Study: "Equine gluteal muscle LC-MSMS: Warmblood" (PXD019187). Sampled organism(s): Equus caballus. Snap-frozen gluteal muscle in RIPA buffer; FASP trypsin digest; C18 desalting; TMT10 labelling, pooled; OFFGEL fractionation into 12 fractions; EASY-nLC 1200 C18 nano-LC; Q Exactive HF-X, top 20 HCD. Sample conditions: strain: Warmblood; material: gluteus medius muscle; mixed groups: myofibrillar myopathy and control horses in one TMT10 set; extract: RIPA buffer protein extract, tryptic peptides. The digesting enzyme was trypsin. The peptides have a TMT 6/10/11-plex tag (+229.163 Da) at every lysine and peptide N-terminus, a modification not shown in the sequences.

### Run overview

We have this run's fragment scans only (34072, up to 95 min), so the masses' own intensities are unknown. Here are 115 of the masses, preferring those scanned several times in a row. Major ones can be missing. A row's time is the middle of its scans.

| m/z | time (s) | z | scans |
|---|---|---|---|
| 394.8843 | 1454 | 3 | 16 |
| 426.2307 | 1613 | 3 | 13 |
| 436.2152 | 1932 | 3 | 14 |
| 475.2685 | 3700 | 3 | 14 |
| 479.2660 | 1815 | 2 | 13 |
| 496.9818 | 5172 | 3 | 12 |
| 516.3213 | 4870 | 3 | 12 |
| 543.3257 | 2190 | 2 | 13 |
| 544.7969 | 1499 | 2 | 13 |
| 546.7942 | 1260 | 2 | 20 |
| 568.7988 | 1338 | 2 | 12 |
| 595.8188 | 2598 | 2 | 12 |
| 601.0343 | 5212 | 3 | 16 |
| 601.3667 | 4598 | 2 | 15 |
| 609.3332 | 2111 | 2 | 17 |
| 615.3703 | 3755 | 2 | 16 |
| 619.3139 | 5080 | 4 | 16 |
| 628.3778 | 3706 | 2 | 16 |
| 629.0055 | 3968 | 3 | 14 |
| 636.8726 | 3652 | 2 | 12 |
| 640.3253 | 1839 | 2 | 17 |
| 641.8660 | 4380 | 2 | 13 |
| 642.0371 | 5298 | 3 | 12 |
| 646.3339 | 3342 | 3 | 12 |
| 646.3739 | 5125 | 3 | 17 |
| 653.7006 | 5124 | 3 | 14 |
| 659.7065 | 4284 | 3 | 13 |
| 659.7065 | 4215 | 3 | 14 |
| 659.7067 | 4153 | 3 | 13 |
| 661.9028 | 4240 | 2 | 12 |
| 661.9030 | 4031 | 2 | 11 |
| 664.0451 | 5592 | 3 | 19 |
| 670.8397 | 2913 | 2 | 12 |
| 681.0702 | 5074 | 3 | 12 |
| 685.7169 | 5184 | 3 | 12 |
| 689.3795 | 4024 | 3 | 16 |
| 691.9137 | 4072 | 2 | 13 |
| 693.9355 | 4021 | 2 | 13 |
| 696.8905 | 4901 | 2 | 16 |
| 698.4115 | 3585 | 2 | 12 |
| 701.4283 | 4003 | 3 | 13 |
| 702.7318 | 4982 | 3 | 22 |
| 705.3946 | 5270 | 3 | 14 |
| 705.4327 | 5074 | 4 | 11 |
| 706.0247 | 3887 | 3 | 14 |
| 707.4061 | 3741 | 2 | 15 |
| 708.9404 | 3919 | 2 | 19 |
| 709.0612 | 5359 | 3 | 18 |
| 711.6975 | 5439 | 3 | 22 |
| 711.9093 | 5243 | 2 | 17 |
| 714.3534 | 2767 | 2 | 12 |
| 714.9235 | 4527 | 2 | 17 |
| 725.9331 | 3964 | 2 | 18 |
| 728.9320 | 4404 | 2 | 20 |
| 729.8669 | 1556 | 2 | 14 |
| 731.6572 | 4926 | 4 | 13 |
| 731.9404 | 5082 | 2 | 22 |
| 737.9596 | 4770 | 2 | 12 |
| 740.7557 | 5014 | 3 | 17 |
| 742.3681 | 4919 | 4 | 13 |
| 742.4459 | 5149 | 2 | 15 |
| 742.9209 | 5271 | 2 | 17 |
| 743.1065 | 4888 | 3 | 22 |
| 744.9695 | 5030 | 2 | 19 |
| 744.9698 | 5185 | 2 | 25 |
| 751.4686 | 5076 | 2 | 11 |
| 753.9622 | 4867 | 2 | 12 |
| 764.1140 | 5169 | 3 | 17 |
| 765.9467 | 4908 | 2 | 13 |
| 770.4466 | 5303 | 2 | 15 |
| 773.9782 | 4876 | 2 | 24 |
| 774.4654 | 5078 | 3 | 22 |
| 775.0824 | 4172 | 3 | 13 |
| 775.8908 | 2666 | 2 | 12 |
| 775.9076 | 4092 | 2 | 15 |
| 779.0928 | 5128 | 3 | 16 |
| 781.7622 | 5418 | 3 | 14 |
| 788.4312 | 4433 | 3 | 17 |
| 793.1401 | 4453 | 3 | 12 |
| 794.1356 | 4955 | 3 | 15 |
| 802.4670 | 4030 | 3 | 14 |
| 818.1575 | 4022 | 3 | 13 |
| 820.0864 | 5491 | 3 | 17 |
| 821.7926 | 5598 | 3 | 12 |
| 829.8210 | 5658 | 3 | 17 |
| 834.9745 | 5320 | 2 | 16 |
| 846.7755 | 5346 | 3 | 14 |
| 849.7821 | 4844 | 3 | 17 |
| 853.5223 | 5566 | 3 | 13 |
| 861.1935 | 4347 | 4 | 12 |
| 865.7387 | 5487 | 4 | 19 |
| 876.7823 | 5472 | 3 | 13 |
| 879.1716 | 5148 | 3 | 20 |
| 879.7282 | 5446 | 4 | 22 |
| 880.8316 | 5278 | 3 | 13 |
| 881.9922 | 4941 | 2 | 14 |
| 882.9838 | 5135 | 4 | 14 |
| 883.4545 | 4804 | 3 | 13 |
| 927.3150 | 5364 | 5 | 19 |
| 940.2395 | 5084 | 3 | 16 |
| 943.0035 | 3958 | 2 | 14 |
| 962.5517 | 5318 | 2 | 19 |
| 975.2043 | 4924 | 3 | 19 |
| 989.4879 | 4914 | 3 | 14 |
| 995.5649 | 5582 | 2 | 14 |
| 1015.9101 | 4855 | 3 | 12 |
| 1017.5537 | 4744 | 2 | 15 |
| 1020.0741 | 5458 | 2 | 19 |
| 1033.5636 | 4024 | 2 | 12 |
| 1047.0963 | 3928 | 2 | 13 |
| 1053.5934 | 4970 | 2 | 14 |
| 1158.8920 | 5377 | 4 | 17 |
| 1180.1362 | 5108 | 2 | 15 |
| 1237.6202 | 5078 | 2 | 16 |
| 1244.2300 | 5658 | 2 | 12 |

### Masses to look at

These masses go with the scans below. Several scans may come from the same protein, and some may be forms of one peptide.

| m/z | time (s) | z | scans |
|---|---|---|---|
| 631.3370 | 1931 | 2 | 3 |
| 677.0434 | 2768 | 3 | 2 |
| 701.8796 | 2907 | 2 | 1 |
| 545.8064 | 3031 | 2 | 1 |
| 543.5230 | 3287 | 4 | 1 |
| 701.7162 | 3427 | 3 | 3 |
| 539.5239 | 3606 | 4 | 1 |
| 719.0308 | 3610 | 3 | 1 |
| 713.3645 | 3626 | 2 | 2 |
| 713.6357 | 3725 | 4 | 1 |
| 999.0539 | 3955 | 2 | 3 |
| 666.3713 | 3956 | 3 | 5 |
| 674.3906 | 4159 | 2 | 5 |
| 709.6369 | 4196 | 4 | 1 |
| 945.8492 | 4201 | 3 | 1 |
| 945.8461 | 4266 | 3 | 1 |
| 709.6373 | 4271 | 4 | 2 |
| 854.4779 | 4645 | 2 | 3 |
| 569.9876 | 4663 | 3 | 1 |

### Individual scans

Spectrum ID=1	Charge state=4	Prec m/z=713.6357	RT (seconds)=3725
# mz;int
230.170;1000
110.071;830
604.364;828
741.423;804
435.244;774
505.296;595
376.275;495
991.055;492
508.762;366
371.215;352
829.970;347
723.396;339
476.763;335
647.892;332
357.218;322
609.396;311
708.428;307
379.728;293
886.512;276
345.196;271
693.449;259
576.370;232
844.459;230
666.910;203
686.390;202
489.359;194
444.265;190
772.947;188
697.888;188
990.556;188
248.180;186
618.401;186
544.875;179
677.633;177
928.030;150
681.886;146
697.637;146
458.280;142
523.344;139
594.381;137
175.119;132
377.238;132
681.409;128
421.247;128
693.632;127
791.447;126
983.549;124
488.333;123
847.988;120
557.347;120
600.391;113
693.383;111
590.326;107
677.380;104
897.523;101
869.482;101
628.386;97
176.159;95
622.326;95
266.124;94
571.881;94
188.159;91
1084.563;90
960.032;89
Matched peaks: y1 at 376.275, y2 at 489.359, y3 at 618.401, y4^2+ at 488.333, y5^2+ at 544.875, y6^2+ at 609.396, y7^2+ at 666.910, b1 at 377.238, b2 at 505.296, b3 at 604.364, b4 at 741.423, b4^2+ at 371.215, b5 at 869.482, b5^2+ at 435.244, b6^2+ at 508.762, b8^2+ at 622.326, y3-H2O at 600.391, a3 at 576.370, p-CH4SO^4+ at 697.637, internal HQ at 266.124, imm(H) at 110.071, cleaved tag at 230.170, p-CH4SO^4+ isotope at 697.888
Peptide: FQVHQM[Oxidation]LNEM[Oxidation]DELKELK [99%]

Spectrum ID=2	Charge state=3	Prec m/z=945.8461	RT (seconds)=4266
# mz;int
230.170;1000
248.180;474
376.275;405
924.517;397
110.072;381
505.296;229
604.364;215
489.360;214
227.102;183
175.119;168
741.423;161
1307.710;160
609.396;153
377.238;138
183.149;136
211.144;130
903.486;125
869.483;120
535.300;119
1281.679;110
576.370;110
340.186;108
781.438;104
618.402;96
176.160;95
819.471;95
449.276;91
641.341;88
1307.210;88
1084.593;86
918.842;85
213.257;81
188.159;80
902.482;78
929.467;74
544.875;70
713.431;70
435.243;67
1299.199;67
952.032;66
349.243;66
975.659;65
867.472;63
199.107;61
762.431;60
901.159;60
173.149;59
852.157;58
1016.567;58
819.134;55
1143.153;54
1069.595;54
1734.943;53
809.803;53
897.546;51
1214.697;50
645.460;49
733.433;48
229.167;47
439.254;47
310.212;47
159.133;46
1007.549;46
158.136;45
Relative to scan 1, the neutral mass is about 16.00 Da lighter. Recurring here: that scan's b4, b5, b5^2+, y1, y2, y3, y5^2+ and y6^2+.
Matched peaks: y1 at 376.275, y2 at 489.360, y3 at 618.402, y4 at 975.659, y5^2+ at 544.875, y6^2+ at 609.396, b1 at 377.238, b2 at 505.296, b3 at 604.364, b4 at 741.423, b5 at 869.483, b5^2+ at 435.243, a1 at 349.243, a3 at 576.370, a4 at 713.431, p-CH4SO^3+ at 924.517, imm(H) at 110.072, cleaved tag at 230.170
Peptide: FQVHQMLNEM[Oxidation]DELKELK [50%]; else FQVHQM[Oxidation]LNEMDELKELK [50%]
Positional isomers that this scan does not fully resolve.

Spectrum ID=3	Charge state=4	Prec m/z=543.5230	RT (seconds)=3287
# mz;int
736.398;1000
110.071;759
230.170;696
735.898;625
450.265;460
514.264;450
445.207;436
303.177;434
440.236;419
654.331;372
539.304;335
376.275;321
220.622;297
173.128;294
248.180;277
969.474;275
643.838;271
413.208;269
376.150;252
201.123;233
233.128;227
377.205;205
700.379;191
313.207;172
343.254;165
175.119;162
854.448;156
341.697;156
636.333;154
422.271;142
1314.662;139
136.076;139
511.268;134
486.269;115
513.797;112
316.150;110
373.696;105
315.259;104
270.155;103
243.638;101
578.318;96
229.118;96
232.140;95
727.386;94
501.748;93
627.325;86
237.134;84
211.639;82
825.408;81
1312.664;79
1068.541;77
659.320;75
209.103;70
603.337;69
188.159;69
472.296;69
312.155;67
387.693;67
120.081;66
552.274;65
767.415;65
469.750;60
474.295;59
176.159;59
Matched peaks: y1 at 175.119, y2 at 232.140, y3 at 303.177, y4 at 440.236, y4^2+ at 220.622, y5 at 539.304, y5^2+ at 270.155, y6 at 654.331, y7 at 767.415, y8 at 854.448, y9 at 969.474, y10 at 1068.541, b1 at 377.205, b2 at 514.264, b4^2+ at 387.693, b5^2+ at 445.207, b6^2+ at 501.748, b7^2+ at 552.274, b9^2+ at 659.320, b2-CH4SO at 450.265, b5-CH4SO at 825.408, a2 at 486.269, internal TV-CO at 173.128, internal TV at 201.123, internal HA at 209.103, internal DL at 229.118, internal VH at 237.134, internal TVD at 316.150, internal PYD at 376.150, imm(H) at 110.071, imm(Y) at 136.076, cleaved tag at 230.170
Peptide: M[Oxidation]HPYDLTVDSLDVHAGR [99%]

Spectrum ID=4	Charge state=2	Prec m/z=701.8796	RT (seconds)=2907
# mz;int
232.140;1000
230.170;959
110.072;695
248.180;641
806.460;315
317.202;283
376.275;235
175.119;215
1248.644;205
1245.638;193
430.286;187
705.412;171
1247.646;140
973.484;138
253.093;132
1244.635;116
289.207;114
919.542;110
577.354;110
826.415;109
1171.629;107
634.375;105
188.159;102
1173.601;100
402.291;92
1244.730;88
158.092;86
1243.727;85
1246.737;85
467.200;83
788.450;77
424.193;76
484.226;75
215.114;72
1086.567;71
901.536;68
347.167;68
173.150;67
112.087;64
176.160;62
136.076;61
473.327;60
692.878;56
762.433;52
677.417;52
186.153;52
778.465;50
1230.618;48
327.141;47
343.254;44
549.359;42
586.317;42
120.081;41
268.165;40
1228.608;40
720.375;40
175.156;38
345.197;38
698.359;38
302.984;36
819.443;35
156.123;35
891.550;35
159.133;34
Matched peaks: y1 at 175.119, y2 at 232.140, y3 at 347.167, y4 at 484.226, y6 at 698.359, y8 at 826.415, y9 at 973.484, y10 at 1086.567, b1 at 317.202, b2 at 430.286, b3 at 577.354, b4 at 634.375, b5 at 705.412, b6 at 806.460, b7 at 919.542, b9 at 1171.629, b9^2+ at 586.317, y1-NH3 at 158.092, y2-NH3 at 215.114, y4-NH3 at 467.200, b6-H2O at 788.450, b7-H2O at 901.536, a1 at 289.207, a2 at 402.291, a3 at 549.359, a5 at 677.417, a6 at 778.465, a7 at 891.550, p-H2O^2+ at 692.878, internal HD at 253.093, imm(H) at 110.072, imm(R-NH3) at 112.087, imm(F) at 120.081, cleaved tag at 230.170
Peptide: SLFGATIHDGR [99%]

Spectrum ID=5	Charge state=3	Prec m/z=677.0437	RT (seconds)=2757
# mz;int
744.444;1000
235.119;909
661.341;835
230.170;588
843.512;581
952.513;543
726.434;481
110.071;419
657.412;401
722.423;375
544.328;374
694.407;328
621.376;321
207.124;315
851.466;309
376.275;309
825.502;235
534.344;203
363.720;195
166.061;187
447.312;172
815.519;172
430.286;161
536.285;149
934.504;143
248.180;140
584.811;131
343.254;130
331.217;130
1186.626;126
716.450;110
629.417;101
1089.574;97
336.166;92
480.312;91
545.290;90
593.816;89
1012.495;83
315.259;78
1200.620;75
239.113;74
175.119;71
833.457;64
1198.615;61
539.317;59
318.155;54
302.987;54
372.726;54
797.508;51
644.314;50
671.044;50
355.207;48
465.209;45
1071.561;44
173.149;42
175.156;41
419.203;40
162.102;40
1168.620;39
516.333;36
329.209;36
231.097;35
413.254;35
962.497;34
Matched peaks: y1 at 376.275, y2 at 447.312, y3 at 534.344, y4 at 621.376, y5 at 722.423, y6 at 851.466, y7 at 952.513, y8 at 1089.574, y8^2+ at 545.290, y9 at 1186.626, y9^2+ at 593.816, b1 at 331.217, b2 at 430.286, b3 at 544.328, b4 at 657.412, b5 at 744.444, b6 at 843.512, b8^2+ at 539.317, y6-H2O at 833.457, y7-H2O at 934.504, y8-H2O at 1071.561, y8-H2O^2+ at 536.285, y9-H2O at 1168.620, y9-H2O^2+ at 584.811, b5-H2O at 726.434, b6-H2O at 825.502, a3 at 516.333, a4 at 629.417, a5 at 716.450, a6 at 815.519, p-H2O^3+ at 671.044, internal PH-CO at 207.124, internal TE at 231.097, internal PH at 235.119, internal HT at 239.113, internal PHT-H2O at 318.155, internal PHT at 336.166, internal PHTE at 465.209, imm(H) at 110.071, cleaved tag at 230.170
Peptide: TVNLSVPHTETSSAK [99%]

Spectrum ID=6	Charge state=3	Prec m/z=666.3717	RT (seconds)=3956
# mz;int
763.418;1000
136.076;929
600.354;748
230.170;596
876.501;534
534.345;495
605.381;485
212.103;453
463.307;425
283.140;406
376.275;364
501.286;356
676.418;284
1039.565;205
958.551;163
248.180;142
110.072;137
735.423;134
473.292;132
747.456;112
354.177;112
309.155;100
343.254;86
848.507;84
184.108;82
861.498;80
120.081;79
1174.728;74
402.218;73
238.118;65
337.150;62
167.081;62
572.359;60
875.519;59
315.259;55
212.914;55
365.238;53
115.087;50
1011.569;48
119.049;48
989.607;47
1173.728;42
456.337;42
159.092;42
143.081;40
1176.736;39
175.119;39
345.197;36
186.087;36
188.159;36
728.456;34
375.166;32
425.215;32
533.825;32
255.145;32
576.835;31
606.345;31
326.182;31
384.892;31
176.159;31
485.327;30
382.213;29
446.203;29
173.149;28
Matched peaks: y1 at 376.275, y2 at 463.307, y3 at 534.345, y4 at 605.381, y5 at 676.418, y6 at 747.456, y7 at 861.498, y8 at 958.551, b1 at 345.197, b2 at 402.218, b3 at 501.286, b4 at 600.354, b5 at 763.418, b6 at 876.501, b7 at 1039.565, a3 at 473.292, a4 at 572.359, a5 at 735.423, a6 at 848.507, a7 at 1011.569, internal AA-CO at 115.087, internal AA at 143.081, internal PN-CO at 184.108, internal NA at 186.087, internal PN at 212.103, internal PNA at 283.140, internal PNAA at 354.177, internal YPN at 375.166, internal PNAAA at 425.215, internal YPNA at 446.203, imm(Y) at 136.076, cleaved tag at 230.170
Peptide: DGVVYIYPNAAAASK [99%]

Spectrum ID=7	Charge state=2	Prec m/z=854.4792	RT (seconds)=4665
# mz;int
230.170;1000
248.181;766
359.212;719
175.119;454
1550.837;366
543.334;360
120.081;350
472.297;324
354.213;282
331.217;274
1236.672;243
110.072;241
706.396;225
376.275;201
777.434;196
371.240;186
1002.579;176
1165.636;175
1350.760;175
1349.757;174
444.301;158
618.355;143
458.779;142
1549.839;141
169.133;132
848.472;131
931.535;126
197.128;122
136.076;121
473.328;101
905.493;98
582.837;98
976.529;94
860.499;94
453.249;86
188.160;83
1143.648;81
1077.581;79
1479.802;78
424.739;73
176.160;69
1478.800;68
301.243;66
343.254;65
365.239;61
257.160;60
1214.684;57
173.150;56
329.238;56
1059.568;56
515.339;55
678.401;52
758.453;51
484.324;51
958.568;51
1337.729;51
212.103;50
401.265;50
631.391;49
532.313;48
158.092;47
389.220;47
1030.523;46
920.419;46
Matched peaks: y1 at 175.119, y3 at 371.240, y4 at 484.324, y5 at 631.391, y8 at 860.499, y9 at 931.535, y10 at 1002.579, y11 at 1165.636, y12 at 1236.672, y13 at 1349.757, b1 at 359.212, b2 at 472.297, b3 at 543.334, b4 at 706.396, b5 at 777.434, b6 at 848.472, b7 at 905.493, b8 at 976.529, b9 at 1077.581, b11 at 1337.729, y1-NH3 at 158.092, y2-NH3 at 257.160, y3-NH3 at 354.213, b9-H2O at 1059.568, a1 at 331.217, a2 at 444.301, a3 at 515.339, a4 at 678.401, internal PV-CO at 169.133, internal PV at 197.128, imm(F) at 120.081, imm(Y) at 136.076, cleaved tag at 230.170, y13 isotope at 1350.760
Peptide: EIAYAAGATFLPVR [99%]
Likely interfering peptide: KVDDFTALAGQTVTLQAAVR (3+), giving y7 at 758.453, y9 at 958.568, y11 at 1143.648, y12 at 1214.684

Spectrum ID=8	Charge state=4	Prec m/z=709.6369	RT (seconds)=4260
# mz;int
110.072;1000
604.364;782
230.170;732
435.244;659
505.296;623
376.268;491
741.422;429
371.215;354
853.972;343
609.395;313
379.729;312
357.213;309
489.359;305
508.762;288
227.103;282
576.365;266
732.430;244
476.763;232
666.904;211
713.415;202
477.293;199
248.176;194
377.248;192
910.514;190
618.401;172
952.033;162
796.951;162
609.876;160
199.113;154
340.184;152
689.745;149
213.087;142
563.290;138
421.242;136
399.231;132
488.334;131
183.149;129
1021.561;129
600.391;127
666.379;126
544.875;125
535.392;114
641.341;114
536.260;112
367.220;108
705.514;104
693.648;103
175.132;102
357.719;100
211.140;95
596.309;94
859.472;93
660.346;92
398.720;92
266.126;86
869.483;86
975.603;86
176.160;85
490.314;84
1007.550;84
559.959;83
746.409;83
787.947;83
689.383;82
Relative to scan 1, the neutral mass is about 16.00 Da lighter. Shared peaks include scan 1's b5^2+, b6^2+, y2, y3, y4^2+, y5^2+, y6^2+ and y7^2+.
Matched peaks: y2 at 489.359, y3 at 618.401, y4^2+ at 488.334, y5^2+ at 544.875, y6^2+ at 609.395, y7^2+ at 666.904, y8^2+ at 732.430, y9^2+ at 796.951, y10^2+ at 853.972, y11^2+ at 910.514, b2 at 505.296, b3 at 604.364, b4 at 741.422, b4^2+ at 371.215, b5 at 869.483, b5^2+ at 435.244, b6^2+ at 508.762, y3-H2O at 600.391, y9-H2O^2+ at 787.947, a3 at 576.365, internal HQ at 266.126, imm(H) at 110.072, cleaved tag at 230.170
Peptide: FQVHQM[Oxidation]LNEMDELKELK [99%]

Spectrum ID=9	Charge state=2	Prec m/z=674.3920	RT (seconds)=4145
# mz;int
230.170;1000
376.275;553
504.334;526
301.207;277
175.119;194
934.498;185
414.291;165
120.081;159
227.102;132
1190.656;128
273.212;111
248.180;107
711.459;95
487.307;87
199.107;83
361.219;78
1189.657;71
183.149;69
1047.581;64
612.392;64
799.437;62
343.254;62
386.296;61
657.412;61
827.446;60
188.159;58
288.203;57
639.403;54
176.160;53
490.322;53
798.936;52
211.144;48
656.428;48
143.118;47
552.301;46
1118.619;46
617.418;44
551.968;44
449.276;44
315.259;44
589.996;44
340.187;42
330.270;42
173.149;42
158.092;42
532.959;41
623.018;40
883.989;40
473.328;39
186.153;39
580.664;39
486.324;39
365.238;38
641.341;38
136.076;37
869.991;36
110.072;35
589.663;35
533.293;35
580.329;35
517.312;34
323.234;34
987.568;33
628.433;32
Matched peaks: y1 at 175.119, y3 at 361.219, y8 at 934.498, y9 at 1047.581, b1 at 301.207, b2 at 414.291, b4 at 612.392, b5 at 711.459, b7 at 987.568, y1-NH3 at 158.092, a1 at 273.212, a2 at 386.296, imm(F) at 120.081, cleaved tag at 230.170
Peptide: ALPTVFESVR [99%]

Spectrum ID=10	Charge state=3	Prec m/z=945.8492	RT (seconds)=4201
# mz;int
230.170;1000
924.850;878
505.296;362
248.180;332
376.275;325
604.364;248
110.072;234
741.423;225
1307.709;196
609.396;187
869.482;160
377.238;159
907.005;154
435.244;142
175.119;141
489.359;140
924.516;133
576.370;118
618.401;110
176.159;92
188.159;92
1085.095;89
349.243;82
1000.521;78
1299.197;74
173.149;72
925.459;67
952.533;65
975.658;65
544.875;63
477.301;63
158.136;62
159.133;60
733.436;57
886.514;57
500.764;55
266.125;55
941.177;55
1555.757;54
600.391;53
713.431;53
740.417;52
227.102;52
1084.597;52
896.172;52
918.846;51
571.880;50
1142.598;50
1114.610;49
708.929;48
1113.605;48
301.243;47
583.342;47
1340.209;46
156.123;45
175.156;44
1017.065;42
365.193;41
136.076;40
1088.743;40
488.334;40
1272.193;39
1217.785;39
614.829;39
The same neutral mass as scan 8, at another charge. A modification may sit on another residue here, which would move the fragments between the two sites. Recurring here: that scan's b4, b5, b5^2+, y2, y3, y4^2+, y5^2+ and y6^2+.
Matched peaks: y1 at 376.275, y2 at 489.359, y3 at 618.401, y4 at 975.658, y4^2+ at 488.334, y5 at 1088.743, y5^2+ at 544.875, y6 at 1217.785, y6^2+ at 609.396, b1 at 377.238, b2 at 505.296, b3 at 604.364, b4 at 741.423, b5 at 869.482, b5^2+ at 435.244, b6 at 1000.521, b6^2+ at 500.764, b7 at 1113.605, y3-H2O at 600.391, a1 at 349.243, a2 at 477.301, a3 at 576.370, a4 at 713.431, p-CH4SO^3+ at 924.516, internal QVH at 365.193, imm(H) at 110.072, cleaved tag at 230.170, b7 isotope at 1114.610
Peptide: FQVHQMLNEM[Oxidation]DELKELK [99%]

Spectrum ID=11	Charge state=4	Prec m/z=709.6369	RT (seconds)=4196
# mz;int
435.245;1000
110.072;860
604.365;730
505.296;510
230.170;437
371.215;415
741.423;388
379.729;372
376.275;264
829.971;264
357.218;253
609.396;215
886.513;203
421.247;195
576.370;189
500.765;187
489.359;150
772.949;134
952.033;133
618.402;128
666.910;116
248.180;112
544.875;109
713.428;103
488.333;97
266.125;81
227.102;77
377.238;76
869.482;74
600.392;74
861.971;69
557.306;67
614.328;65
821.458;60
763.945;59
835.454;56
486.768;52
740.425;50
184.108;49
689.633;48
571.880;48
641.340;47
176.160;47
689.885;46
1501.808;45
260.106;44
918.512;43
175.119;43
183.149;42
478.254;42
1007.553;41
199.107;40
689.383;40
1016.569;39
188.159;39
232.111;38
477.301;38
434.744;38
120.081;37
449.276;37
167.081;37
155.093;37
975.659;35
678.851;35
The same precursor as scan 8. A modification may sit on another residue here, which would move the fragments between the two sites. The peaks in common include scan 8's b5, b5^2+, y2, y3, y4^2+, y5^2+, y6^2+ and y7^2+.
Matched peaks: y1 at 376.275, y2 at 489.359, y3 at 618.402, y4 at 975.659, y4^2+ at 488.333, y5^2+ at 544.875, y6^2+ at 609.396, y7^2+ at 666.910, y8^2+ at 740.425, y10^2+ at 861.971, y11^2+ at 918.512, b1 at 377.238, b2 at 505.296, b3 at 604.365, b4 at 741.423, b4^2+ at 371.215, b5 at 869.482, b5^2+ at 435.245, b6^2+ at 500.765, b7^2+ at 557.306, b8^2+ at 614.328, b9^2+ at 678.851, y3-H2O at 600.392, y10-CH4SO^2+ at 829.971, y11-CH4SO^2+ at 886.513, a2 at 477.301, a3 at 576.370, a4 at 713.428, internal QM-CO at 232.111, internal QM at 260.106, internal HQ at 266.125, imm(H) at 110.072, imm(F) at 120.081, cleaved tag at 230.170
Peptide: FQVHQMLNEM[Oxidation]DELKELK [99%]

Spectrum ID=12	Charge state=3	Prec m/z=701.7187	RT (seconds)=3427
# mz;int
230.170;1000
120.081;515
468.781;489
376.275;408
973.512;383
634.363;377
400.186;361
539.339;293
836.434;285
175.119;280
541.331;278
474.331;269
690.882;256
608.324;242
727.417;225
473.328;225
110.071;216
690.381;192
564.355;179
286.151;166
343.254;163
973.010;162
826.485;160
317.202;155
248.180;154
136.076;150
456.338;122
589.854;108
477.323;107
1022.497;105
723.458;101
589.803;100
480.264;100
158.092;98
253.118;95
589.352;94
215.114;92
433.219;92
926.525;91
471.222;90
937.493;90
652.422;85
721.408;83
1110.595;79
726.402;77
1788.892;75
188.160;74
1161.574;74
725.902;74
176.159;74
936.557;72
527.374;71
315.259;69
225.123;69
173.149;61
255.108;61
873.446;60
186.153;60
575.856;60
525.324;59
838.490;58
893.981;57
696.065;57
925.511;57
Matched peaks: y1 at 376.275, y2 at 477.323, y3 at 564.355, y4 at 727.417, y5 at 826.485, y7^2+ at 541.331, y9^2+ at 634.363, y13^2+ at 893.981, b1 at 317.202, b2 at 480.264, b3 at 608.324, b4 at 721.408, b5 at 836.434, b7 at 1022.497, b8^2+ at 589.803, b8-NH3 at 1161.574, imm(Y) at 136.076, cleaved tag at 230.170
Peptide: SYQIDADRVVYSTK [99%]
Likely interfering peptide: KAYDLQSDAIYK (3+), giving y2 at 539.339, y3 at 652.422, y4 at 723.458, y5 at 838.490, b4 at 936.557

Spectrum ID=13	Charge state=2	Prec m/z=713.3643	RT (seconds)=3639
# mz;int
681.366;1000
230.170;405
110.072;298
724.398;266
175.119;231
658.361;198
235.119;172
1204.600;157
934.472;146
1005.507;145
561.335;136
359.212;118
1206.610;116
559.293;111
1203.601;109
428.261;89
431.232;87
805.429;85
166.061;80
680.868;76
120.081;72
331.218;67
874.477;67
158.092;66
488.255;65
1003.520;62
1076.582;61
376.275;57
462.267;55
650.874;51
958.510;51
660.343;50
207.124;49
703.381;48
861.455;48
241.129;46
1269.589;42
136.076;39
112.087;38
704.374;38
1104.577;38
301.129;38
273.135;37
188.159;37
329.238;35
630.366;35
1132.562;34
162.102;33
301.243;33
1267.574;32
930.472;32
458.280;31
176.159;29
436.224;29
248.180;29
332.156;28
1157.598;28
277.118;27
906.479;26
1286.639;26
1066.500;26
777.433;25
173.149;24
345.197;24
Matched peaks: y1 at 175.119, b1 at 359.212, b2 at 488.255, b3 at 559.293, b4 at 658.361, b5 at 805.429, b6 at 934.472, b7 at 1005.507, b8 at 1104.577, y1-NH3 at 158.092, y4-CH4SO at 428.261, y6-CH4SO at 704.374, y8-CH4SO at 874.477, y9-CH4SO at 1003.520, a1 at 331.218, a4 at 630.366, a5 at 777.433, a6 at 906.479, a8 at 1076.582, p-CH4SO^2+ at 681.366, imm(R-NH3) at 112.087, imm(F) at 120.081, cleaved tag at 230.170
Peptide: EEAVFEAVM[Oxidation]R [99%]

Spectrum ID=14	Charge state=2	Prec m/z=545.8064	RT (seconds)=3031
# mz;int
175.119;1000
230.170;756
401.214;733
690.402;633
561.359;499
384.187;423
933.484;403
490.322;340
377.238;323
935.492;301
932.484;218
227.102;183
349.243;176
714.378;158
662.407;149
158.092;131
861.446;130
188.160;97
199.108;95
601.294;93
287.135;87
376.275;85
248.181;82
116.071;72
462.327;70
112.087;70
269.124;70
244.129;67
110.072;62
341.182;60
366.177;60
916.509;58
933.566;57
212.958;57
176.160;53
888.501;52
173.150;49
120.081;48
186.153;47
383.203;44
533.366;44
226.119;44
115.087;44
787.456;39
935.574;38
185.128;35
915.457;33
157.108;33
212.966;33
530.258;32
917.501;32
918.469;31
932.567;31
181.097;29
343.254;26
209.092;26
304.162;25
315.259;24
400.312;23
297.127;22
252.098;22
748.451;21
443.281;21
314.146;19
Matched peaks: y1 at 175.119, y2 at 304.162, y3 at 401.214, y4 at 530.258, y5 at 601.294, y6 at 714.378, b1 at 377.238, b2 at 490.322, b3 at 561.359, b4 at 690.402, b5 at 787.456, y1-H2O at 157.108, y1-NH3 at 158.092, y2-NH3 at 287.135, y3-H2O at 383.203, y3-NH3 at 384.187, a1 at 349.243, a2 at 462.327, a3 at 533.366, a4 at 662.407, internal LA at 185.128, internal EP-CO at 199.108, internal EP-H2O at 209.092, internal EP at 227.102, imm(R-NH3) at 112.087, imm(F) at 120.081, cleaved tag at 230.170
Peptide: FLAEPER [99%]

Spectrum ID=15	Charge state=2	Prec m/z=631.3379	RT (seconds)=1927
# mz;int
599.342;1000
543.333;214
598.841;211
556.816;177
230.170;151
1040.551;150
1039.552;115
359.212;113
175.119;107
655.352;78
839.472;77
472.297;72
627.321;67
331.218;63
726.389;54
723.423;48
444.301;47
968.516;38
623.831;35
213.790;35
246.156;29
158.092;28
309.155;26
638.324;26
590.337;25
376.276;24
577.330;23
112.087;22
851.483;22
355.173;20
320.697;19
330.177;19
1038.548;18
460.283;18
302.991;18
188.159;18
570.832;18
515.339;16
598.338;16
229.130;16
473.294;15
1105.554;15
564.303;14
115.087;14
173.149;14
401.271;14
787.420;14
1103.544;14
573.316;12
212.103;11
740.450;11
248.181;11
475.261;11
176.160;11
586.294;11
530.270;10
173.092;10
Matched peaks: y1 at 175.119, y2 at 246.156, y4 at 475.261, b1 at 359.212, b2 at 472.297, b3 at 543.333, b5 at 787.420, y1-NH3 at 158.092, y2-NH3 at 229.130, y3-NH3 at 330.177, y6-CH4SO at 655.352, y7-CH4SO at 726.389, y8-CH4SO at 839.472, b5-CH4SO at 723.423, b6-CH4SO at 851.483, a1 at 331.218, a2 at 444.301, a3 at 515.339, p-CH4SO^2+ at 599.342, imm(R-NH3) at 112.087, cleaved tag at 230.170
Peptide: ELAPM[Oxidation]QTAR [99%]

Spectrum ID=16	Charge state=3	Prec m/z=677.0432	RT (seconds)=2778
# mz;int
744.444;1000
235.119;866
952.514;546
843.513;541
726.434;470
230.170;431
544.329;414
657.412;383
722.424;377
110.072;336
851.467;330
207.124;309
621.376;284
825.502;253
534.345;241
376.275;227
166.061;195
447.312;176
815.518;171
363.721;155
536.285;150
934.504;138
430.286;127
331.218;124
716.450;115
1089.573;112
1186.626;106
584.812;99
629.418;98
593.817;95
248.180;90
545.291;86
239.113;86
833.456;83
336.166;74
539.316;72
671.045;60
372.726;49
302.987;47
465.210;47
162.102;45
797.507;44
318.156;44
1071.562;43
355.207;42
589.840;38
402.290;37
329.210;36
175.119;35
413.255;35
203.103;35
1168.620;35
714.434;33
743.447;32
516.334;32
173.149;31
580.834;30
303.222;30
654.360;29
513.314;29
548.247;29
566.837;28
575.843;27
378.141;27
Same precursor as scan 5 and at about the same time. Recurring here: scan 5's y4, y5, y6, y7, y8, y8^2+, y9 and y9^2+.
Matched peaks: y1 at 376.275, y2 at 447.312, y3 at 534.345, y4 at 621.376, y5 at 722.424, y6 at 851.467, y7 at 952.514, y8 at 1089.573, y8^2+ at 545.291, y9 at 1186.626, y9^2+ at 593.817, b1 at 331.218, b2 at 430.286, b3 at 544.329, b4 at 657.412, b5 at 744.444, b6 at 843.513, b8^2+ at 539.316, b9^2+ at 589.840, b10^2+ at 654.360, y6-H2O at 833.456, y7-H2O at 934.504, y8-H2O at 1071.562, y8-H2O^2+ at 536.285, y9-H2O at 1168.620, y9-H2O^2+ at 584.812, b5-H2O at 726.434, b6-H2O at 825.502, b9-H2O^2+ at 580.834, a1 at 303.222, a2 at 402.290, a3 at 516.334, a4 at 629.418, a5 at 716.450, a6 at 815.518, p-H2O^3+ at 671.045, internal PH-CO at 207.124, internal PH at 235.119, internal HT at 239.113, internal PHT-H2O at 318.156, internal PHT at 336.166, internal PHTE at 465.210, imm(H) at 110.072, cleaved tag at 230.170
Peptide: TVNLSVPHTETSSAK [99%]

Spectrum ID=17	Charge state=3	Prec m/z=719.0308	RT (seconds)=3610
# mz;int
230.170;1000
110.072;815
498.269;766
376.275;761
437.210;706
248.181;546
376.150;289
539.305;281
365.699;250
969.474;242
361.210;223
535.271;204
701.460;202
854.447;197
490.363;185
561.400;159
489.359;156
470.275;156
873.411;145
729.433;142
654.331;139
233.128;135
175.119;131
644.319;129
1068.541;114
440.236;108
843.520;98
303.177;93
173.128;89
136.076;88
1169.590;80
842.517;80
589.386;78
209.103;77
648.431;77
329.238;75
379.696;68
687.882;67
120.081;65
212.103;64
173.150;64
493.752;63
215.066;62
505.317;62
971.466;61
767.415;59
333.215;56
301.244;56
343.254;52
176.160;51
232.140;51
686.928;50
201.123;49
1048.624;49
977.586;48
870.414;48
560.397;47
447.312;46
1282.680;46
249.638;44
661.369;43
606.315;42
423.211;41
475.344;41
Against scan 3, this peptide measures about 15.99 Da lighter. Recurring here: scan 3's y3, y4, y5, y6, y7, y8, y9 and y10. Moved by the same mass, divided by the ion's charge: that scan's b1 to 361.210, b2 to 498.269, b4^2+ to 379.696, b5^2+ to 437.210, b6^2+ to 493.752.
Matched peaks: y1 at 175.119, y2 at 232.140, y3 at 303.177, y4 at 440.236, y5 at 539.305, y6 at 654.331, y7 at 767.415, y8 at 854.447, y9 at 969.474, y10 at 1068.541, y11 at 1169.590, y12 at 1282.680, b1 at 361.210, b2 at 498.269, b2^2+ at 249.638, b4^2+ at 379.696, b5 at 873.411, b5^2+ at 437.210, b6^2+ at 493.752, y4-NH3 at 423.211, b7-H2O^2+ at 535.271, a1 at 333.215, a2 at 470.275, internal TV-CO at 173.128, internal TV at 201.123, internal HA at 209.103, internal PYD at 376.150, imm(H) at 110.072, imm(Y) at 136.076, cleaved tag at 230.170
Peptide: MHPYDLTVDSLDVHAGR [99%]

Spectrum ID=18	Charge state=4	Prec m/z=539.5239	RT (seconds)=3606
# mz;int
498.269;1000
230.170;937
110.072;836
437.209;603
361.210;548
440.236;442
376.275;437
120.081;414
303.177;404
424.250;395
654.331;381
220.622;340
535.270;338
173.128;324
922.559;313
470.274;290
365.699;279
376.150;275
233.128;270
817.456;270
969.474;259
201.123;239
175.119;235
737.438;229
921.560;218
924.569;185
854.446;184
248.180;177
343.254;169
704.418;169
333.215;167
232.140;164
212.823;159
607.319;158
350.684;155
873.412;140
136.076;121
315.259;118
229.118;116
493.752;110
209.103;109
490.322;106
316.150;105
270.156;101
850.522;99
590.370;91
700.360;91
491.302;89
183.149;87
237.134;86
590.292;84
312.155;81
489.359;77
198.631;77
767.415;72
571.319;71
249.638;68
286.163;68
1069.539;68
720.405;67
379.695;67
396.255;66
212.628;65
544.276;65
Same neutral mass as scan 17, at another charge and at about the same time. The peaks in common include scan 17's y1, y2, y3, y4, y6, y7, y8 and y9.
Matched peaks: y1 at 175.119, y2 at 232.140, y3 at 303.177, y4 at 440.236, y4^2+ at 220.622, y5^2+ at 270.156, y6 at 654.331, y7 at 767.415, y8 at 854.446, y9 at 969.474, b1 at 361.210, b2 at 498.269, b2^2+ at 249.638, b4^2+ at 379.695, b5 at 873.412, b5^2+ at 437.209, b6^2+ at 493.752, b7^2+ at 544.276, b7-H2O at 1069.539, a1 at 333.215, a2 at 470.274, p-NH3^4+ at 535.270, internal TV-CO at 173.128, internal TV at 201.123, internal HA at 209.103, internal DL at 229.118, internal VH at 237.134, internal TVD at 316.150, internal PYD at 376.150, imm(H) at 110.072, imm(Y) at 136.076, cleaved tag at 230.170
Peptide: MHPYDLTVDSLDVHAGR [99%]

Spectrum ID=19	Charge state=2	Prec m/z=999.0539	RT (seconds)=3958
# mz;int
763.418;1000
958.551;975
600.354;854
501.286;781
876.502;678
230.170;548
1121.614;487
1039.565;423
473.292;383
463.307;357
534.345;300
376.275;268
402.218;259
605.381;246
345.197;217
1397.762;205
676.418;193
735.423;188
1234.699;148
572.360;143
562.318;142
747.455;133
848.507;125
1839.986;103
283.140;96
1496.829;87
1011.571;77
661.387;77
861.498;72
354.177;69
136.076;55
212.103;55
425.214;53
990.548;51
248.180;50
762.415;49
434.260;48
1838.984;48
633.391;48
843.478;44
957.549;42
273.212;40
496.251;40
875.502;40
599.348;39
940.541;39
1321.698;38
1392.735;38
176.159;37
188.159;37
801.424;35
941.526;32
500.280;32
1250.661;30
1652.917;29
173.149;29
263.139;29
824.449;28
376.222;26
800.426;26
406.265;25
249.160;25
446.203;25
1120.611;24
Same neutral mass as scan 6, at another charge and at about the same time. Recurring here: scan 6's y1, y2, y3, y4, y5, y6, y7 and y8.
Matched peaks: y1 at 376.275, y2 at 463.307, y3 at 534.345, y4 at 605.381, y5 at 676.418, y6 at 747.455, y7 at 861.498, y8 at 958.551, y9 at 1121.614, y10 at 1234.699, y11 at 1397.762, y12 at 1496.829, y14 at 1652.917, b1 at 345.197, b2 at 402.218, b3 at 501.286, b4 at 600.354, b5 at 763.418, b6 at 876.502, b7 at 1039.565, b9 at 1250.661, b10 at 1321.698, b11 at 1392.735, y8-H2O at 940.541, y8-NH3 at 941.526, a3 at 473.292, a4 at 572.360, a5 at 735.423, a6 at 848.507, a7 at 1011.571, p-NH3^2+ at 990.548, internal PN at 212.103, internal VY at 263.139, internal PNA at 283.140, internal PNAA at 354.177, internal VYI at 376.222, internal PNAAA at 425.214, internal YPNA at 446.203, internal PNAAAA at 496.251, imm(Y) at 136.076, cleaved tag at 230.170
Peptide: DGVVYIYPNAAAASK [99%]

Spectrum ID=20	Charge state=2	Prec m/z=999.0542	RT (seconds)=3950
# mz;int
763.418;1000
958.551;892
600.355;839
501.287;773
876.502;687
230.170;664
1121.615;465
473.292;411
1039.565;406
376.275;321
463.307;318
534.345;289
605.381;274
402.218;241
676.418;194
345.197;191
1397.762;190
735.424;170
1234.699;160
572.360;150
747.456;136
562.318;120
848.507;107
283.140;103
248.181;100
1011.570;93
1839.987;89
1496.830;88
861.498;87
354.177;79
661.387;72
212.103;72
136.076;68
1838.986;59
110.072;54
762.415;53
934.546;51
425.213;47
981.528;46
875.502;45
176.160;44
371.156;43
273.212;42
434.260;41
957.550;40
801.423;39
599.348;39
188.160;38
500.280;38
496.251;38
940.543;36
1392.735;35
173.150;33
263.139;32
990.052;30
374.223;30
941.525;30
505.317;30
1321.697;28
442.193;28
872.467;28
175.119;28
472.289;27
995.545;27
Same neutral mass as scan 6, in a different charge state and at about the same time. Shared peaks include scan 6's y1, y2, y3, y4, y5, y6, y7 and y8.
Matched peaks: y1 at 376.275, y2 at 463.307, y3 at 534.345, y4 at 605.381, y5 at 676.418, y6 at 747.456, y7 at 861.498, y8 at 958.551, y9 at 1121.615, y10 at 1234.699, y11 at 1397.762, y12 at 1496.830, b1 at 345.197, b2 at 402.218, b3 at 501.287, b4 at 600.355, b5 at 763.418, b6 at 876.502, b7 at 1039.565, b10 at 1321.697, b11 at 1392.735, y8-H2O at 940.543, y8-NH3 at 941.525, a2 at 374.223, a3 at 473.292, a4 at 572.360, a5 at 735.424, a6 at 848.507, a7 at 1011.570, p-H2O^2+ at 990.052, internal PN at 212.103, internal VY at 263.139, internal PNA at 283.140, internal PNAA at 354.177, internal PNAAA at 425.213, internal PNAAAA at 496.251, imm(Y) at 136.076, cleaved tag at 230.170
Peptide: DGVVYIYPNAAAASK [99%]

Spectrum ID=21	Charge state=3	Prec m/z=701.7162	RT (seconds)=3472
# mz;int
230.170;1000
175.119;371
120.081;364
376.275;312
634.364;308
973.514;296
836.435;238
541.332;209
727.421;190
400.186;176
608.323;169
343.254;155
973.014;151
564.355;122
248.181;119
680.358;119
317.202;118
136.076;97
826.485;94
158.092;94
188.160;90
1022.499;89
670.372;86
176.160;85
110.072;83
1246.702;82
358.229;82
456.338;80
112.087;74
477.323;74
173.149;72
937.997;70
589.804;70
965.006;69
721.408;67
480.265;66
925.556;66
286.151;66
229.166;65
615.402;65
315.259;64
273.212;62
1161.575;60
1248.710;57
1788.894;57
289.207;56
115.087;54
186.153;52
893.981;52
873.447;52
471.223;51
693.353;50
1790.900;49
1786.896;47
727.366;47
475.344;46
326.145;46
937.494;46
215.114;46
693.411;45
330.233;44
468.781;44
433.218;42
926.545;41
Same precursor as scan 12. The peaks in common include scan 12's y1, y2, y3, y4, y5, y7^2+, y9^2+ and y13^2+.
Matched peaks: y1 at 376.275, y2 at 477.323, y3 at 564.355, y4 at 727.421, y5 at 826.485, y6 at 925.556, y7^2+ at 541.332, y9^2+ at 634.364, y13^2+ at 893.981, b1 at 317.202, b2 at 480.265, b3 at 608.323, b4 at 721.408, b5 at 836.435, b7 at 1022.499, b8^2+ at 589.804, b8-NH3 at 1161.575, b10-NH3^2+ at 680.358, a1 at 289.207, a4 at 693.411, imm(R-NH3) at 112.087, imm(Y) at 136.076, cleaved tag at 230.170
Peptide: SYQIDADRVVYSTK [99%]

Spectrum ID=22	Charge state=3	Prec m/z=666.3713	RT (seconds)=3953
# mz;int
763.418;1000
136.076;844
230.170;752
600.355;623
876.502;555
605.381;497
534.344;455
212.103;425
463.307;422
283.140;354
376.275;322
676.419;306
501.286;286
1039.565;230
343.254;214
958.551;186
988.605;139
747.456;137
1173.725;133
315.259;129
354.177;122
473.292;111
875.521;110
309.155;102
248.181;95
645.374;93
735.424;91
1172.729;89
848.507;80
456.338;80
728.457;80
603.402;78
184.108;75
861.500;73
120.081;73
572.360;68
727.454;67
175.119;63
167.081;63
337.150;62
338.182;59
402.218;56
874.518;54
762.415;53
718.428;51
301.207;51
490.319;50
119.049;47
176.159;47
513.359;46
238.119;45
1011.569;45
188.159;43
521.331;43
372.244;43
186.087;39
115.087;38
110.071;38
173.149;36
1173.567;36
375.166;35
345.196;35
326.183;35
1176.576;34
Same neutral mass as scan 19, in a different charge state and at about the same time. The peaks in common include scan 19's y1, y2, y3, y4, y5, y6, y7 and y8.
Matched peaks: y1 at 376.275, y2 at 463.307, y3 at 534.344, y4 at 605.381, y5 at 676.419, y6 at 747.456, y7 at 861.500, y8 at 958.551, b1 at 345.196, b2 at 402.218, b3 at 501.286, b4 at 600.355, b5 at 763.418, b6 at 876.502, b7 at 1039.565, a3 at 473.292, a4 at 572.360, a5 at 735.424, a6 at 848.507, a7 at 1011.569, internal PN-CO at 184.108, internal NA at 186.087, internal PN at 212.103, internal PNA at 283.140, internal PNAA at 354.177, internal YPN at 375.166, imm(Y) at 136.076, cleaved tag at 230.170
Peptide: DGVVYIYPNAAAASK [99%]
Likely interfering peptide: IIGVDINK (2+), giving b2 at 456.338, y2 at 490.319, b3 at 513.359, y3 at 603.402, y4 at 718.428, b5 at 727.454, y6 at 874.518

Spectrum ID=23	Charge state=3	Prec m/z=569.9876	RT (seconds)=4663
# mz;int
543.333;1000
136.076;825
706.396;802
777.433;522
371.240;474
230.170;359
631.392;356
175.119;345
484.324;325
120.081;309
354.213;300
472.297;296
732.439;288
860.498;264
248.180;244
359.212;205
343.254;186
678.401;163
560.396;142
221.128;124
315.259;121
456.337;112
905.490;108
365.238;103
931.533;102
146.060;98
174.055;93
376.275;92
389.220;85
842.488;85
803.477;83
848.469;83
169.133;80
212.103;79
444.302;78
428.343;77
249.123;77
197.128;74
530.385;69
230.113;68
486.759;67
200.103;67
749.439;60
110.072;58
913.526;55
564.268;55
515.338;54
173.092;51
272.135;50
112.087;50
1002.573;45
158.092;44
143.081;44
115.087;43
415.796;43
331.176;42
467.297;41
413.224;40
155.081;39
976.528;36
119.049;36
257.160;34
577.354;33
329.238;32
The same neutral mass as scan 7, at another charge and at about the same time. Recurring here: that scan's b8, y1, y3, y4, y5, y8, y9 and y10.
Matched peaks: y1 at 175.119, y3 at 371.240, y4 at 484.324, y5 at 631.392, y6 at 732.439, y7 at 803.477, y8 at 860.498, y9 at 931.533, y10 at 1002.573, b1 at 359.212, b2 at 472.297, b3 at 543.333, b4 at 706.396, b5 at 777.433, b6 at 848.469, b7 at 905.490, b8 at 976.528, y1-NH3 at 158.092, y2-NH3 at 257.160, y3-NH3 at 354.213, y4-NH3 at 467.297, y8-H2O at 842.488, y9-H2O at 913.526, a2 at 444.302, a3 at 515.338, a4 at 678.401, a5 at 749.439, internal AA-CO at 115.087, internal AA at 143.081, internal AT-H2O at 155.081, internal PV-CO at 169.133, internal AT at 173.092, internal PV at 197.128, internal AAG at 200.103, internal GAT-H2O at 212.103, internal TF-CO at 221.128, internal GAT at 230.113, internal TF at 249.123, imm(R-NH3) at 112.087, imm(F) at 120.081, imm(Y) at 136.076, cleaved tag at 230.170
Peptide: EIAYAAGATFLPVR [99%]

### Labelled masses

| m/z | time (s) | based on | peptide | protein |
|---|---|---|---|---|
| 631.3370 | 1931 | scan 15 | ELAPM[Oxidation]QTAR | KLHL40 |
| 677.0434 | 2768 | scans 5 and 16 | TVNLSVPHTETSSAK | AMPD1 |
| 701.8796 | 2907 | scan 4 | SLFGATIHDGR | KLHL40 |
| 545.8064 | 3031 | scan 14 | FLAEPER | KLHL40 |
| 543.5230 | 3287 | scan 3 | M[Oxidation]HPYDLTVDSLDVHAGR | AMPD1 |
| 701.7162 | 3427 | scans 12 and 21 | SYQIDADRVVYSTK | AMPD1 |
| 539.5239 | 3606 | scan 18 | MHPYDLTVDSLDVHAGR | AMPD1 |
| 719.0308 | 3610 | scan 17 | MHPYDLTVDSLDVHAGR | AMPD1 |
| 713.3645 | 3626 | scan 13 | EEAVFEAVM[Oxidation]R | KLHL40 |
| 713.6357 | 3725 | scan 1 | FQVHQM[Oxidation]LNEM[Oxidation]DELKELK | AMPD1 |
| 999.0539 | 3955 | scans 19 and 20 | DGVVYIYPNAAAASK | AMPD1 |
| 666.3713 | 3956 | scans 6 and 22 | DGVVYIYPNAAAASK | AMPD1 |
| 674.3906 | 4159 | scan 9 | ALPTVFESVR | KLHL40 |
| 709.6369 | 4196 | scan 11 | FQVHQMLNEM[Oxidation]DELKELK | AMPD1 |
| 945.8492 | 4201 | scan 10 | FQVHQMLNEM[Oxidation]DELKELK | AMPD1 |
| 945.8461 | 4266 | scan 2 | FQVHQMLNEM[Oxidation]DELKELK (site uncertain) | AMPD1 |
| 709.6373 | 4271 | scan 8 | FQVHQM[Oxidation]LNEMDELKELK | AMPD1 |
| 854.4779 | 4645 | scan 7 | EIAYAAGATFLPVR | KLHL40 |
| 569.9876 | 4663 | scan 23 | EIAYAAGATFLPVR | KLHL40 |

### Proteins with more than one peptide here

- Scans 1, 2, 3, 5, 6, 8, 10, 11, 12, 16, 17, 18, 19, 20, 21 and 22: 5 peptides of AMP deaminase (AMPD1, A0A9L0TJD4). These scans cover residues 81-95, 212-226, 271-287, 322-335 and 350-366 of its 747 residues.
- Scans 4, 7, 9, 13, 14, 15 and 23: 6 peptides of Kelch like family member 40 (KLHL40, A0A9L0R737). These scans cover residues 96-102, 225-234, 250-259, 527-546 and 634-647 of its 656 residues.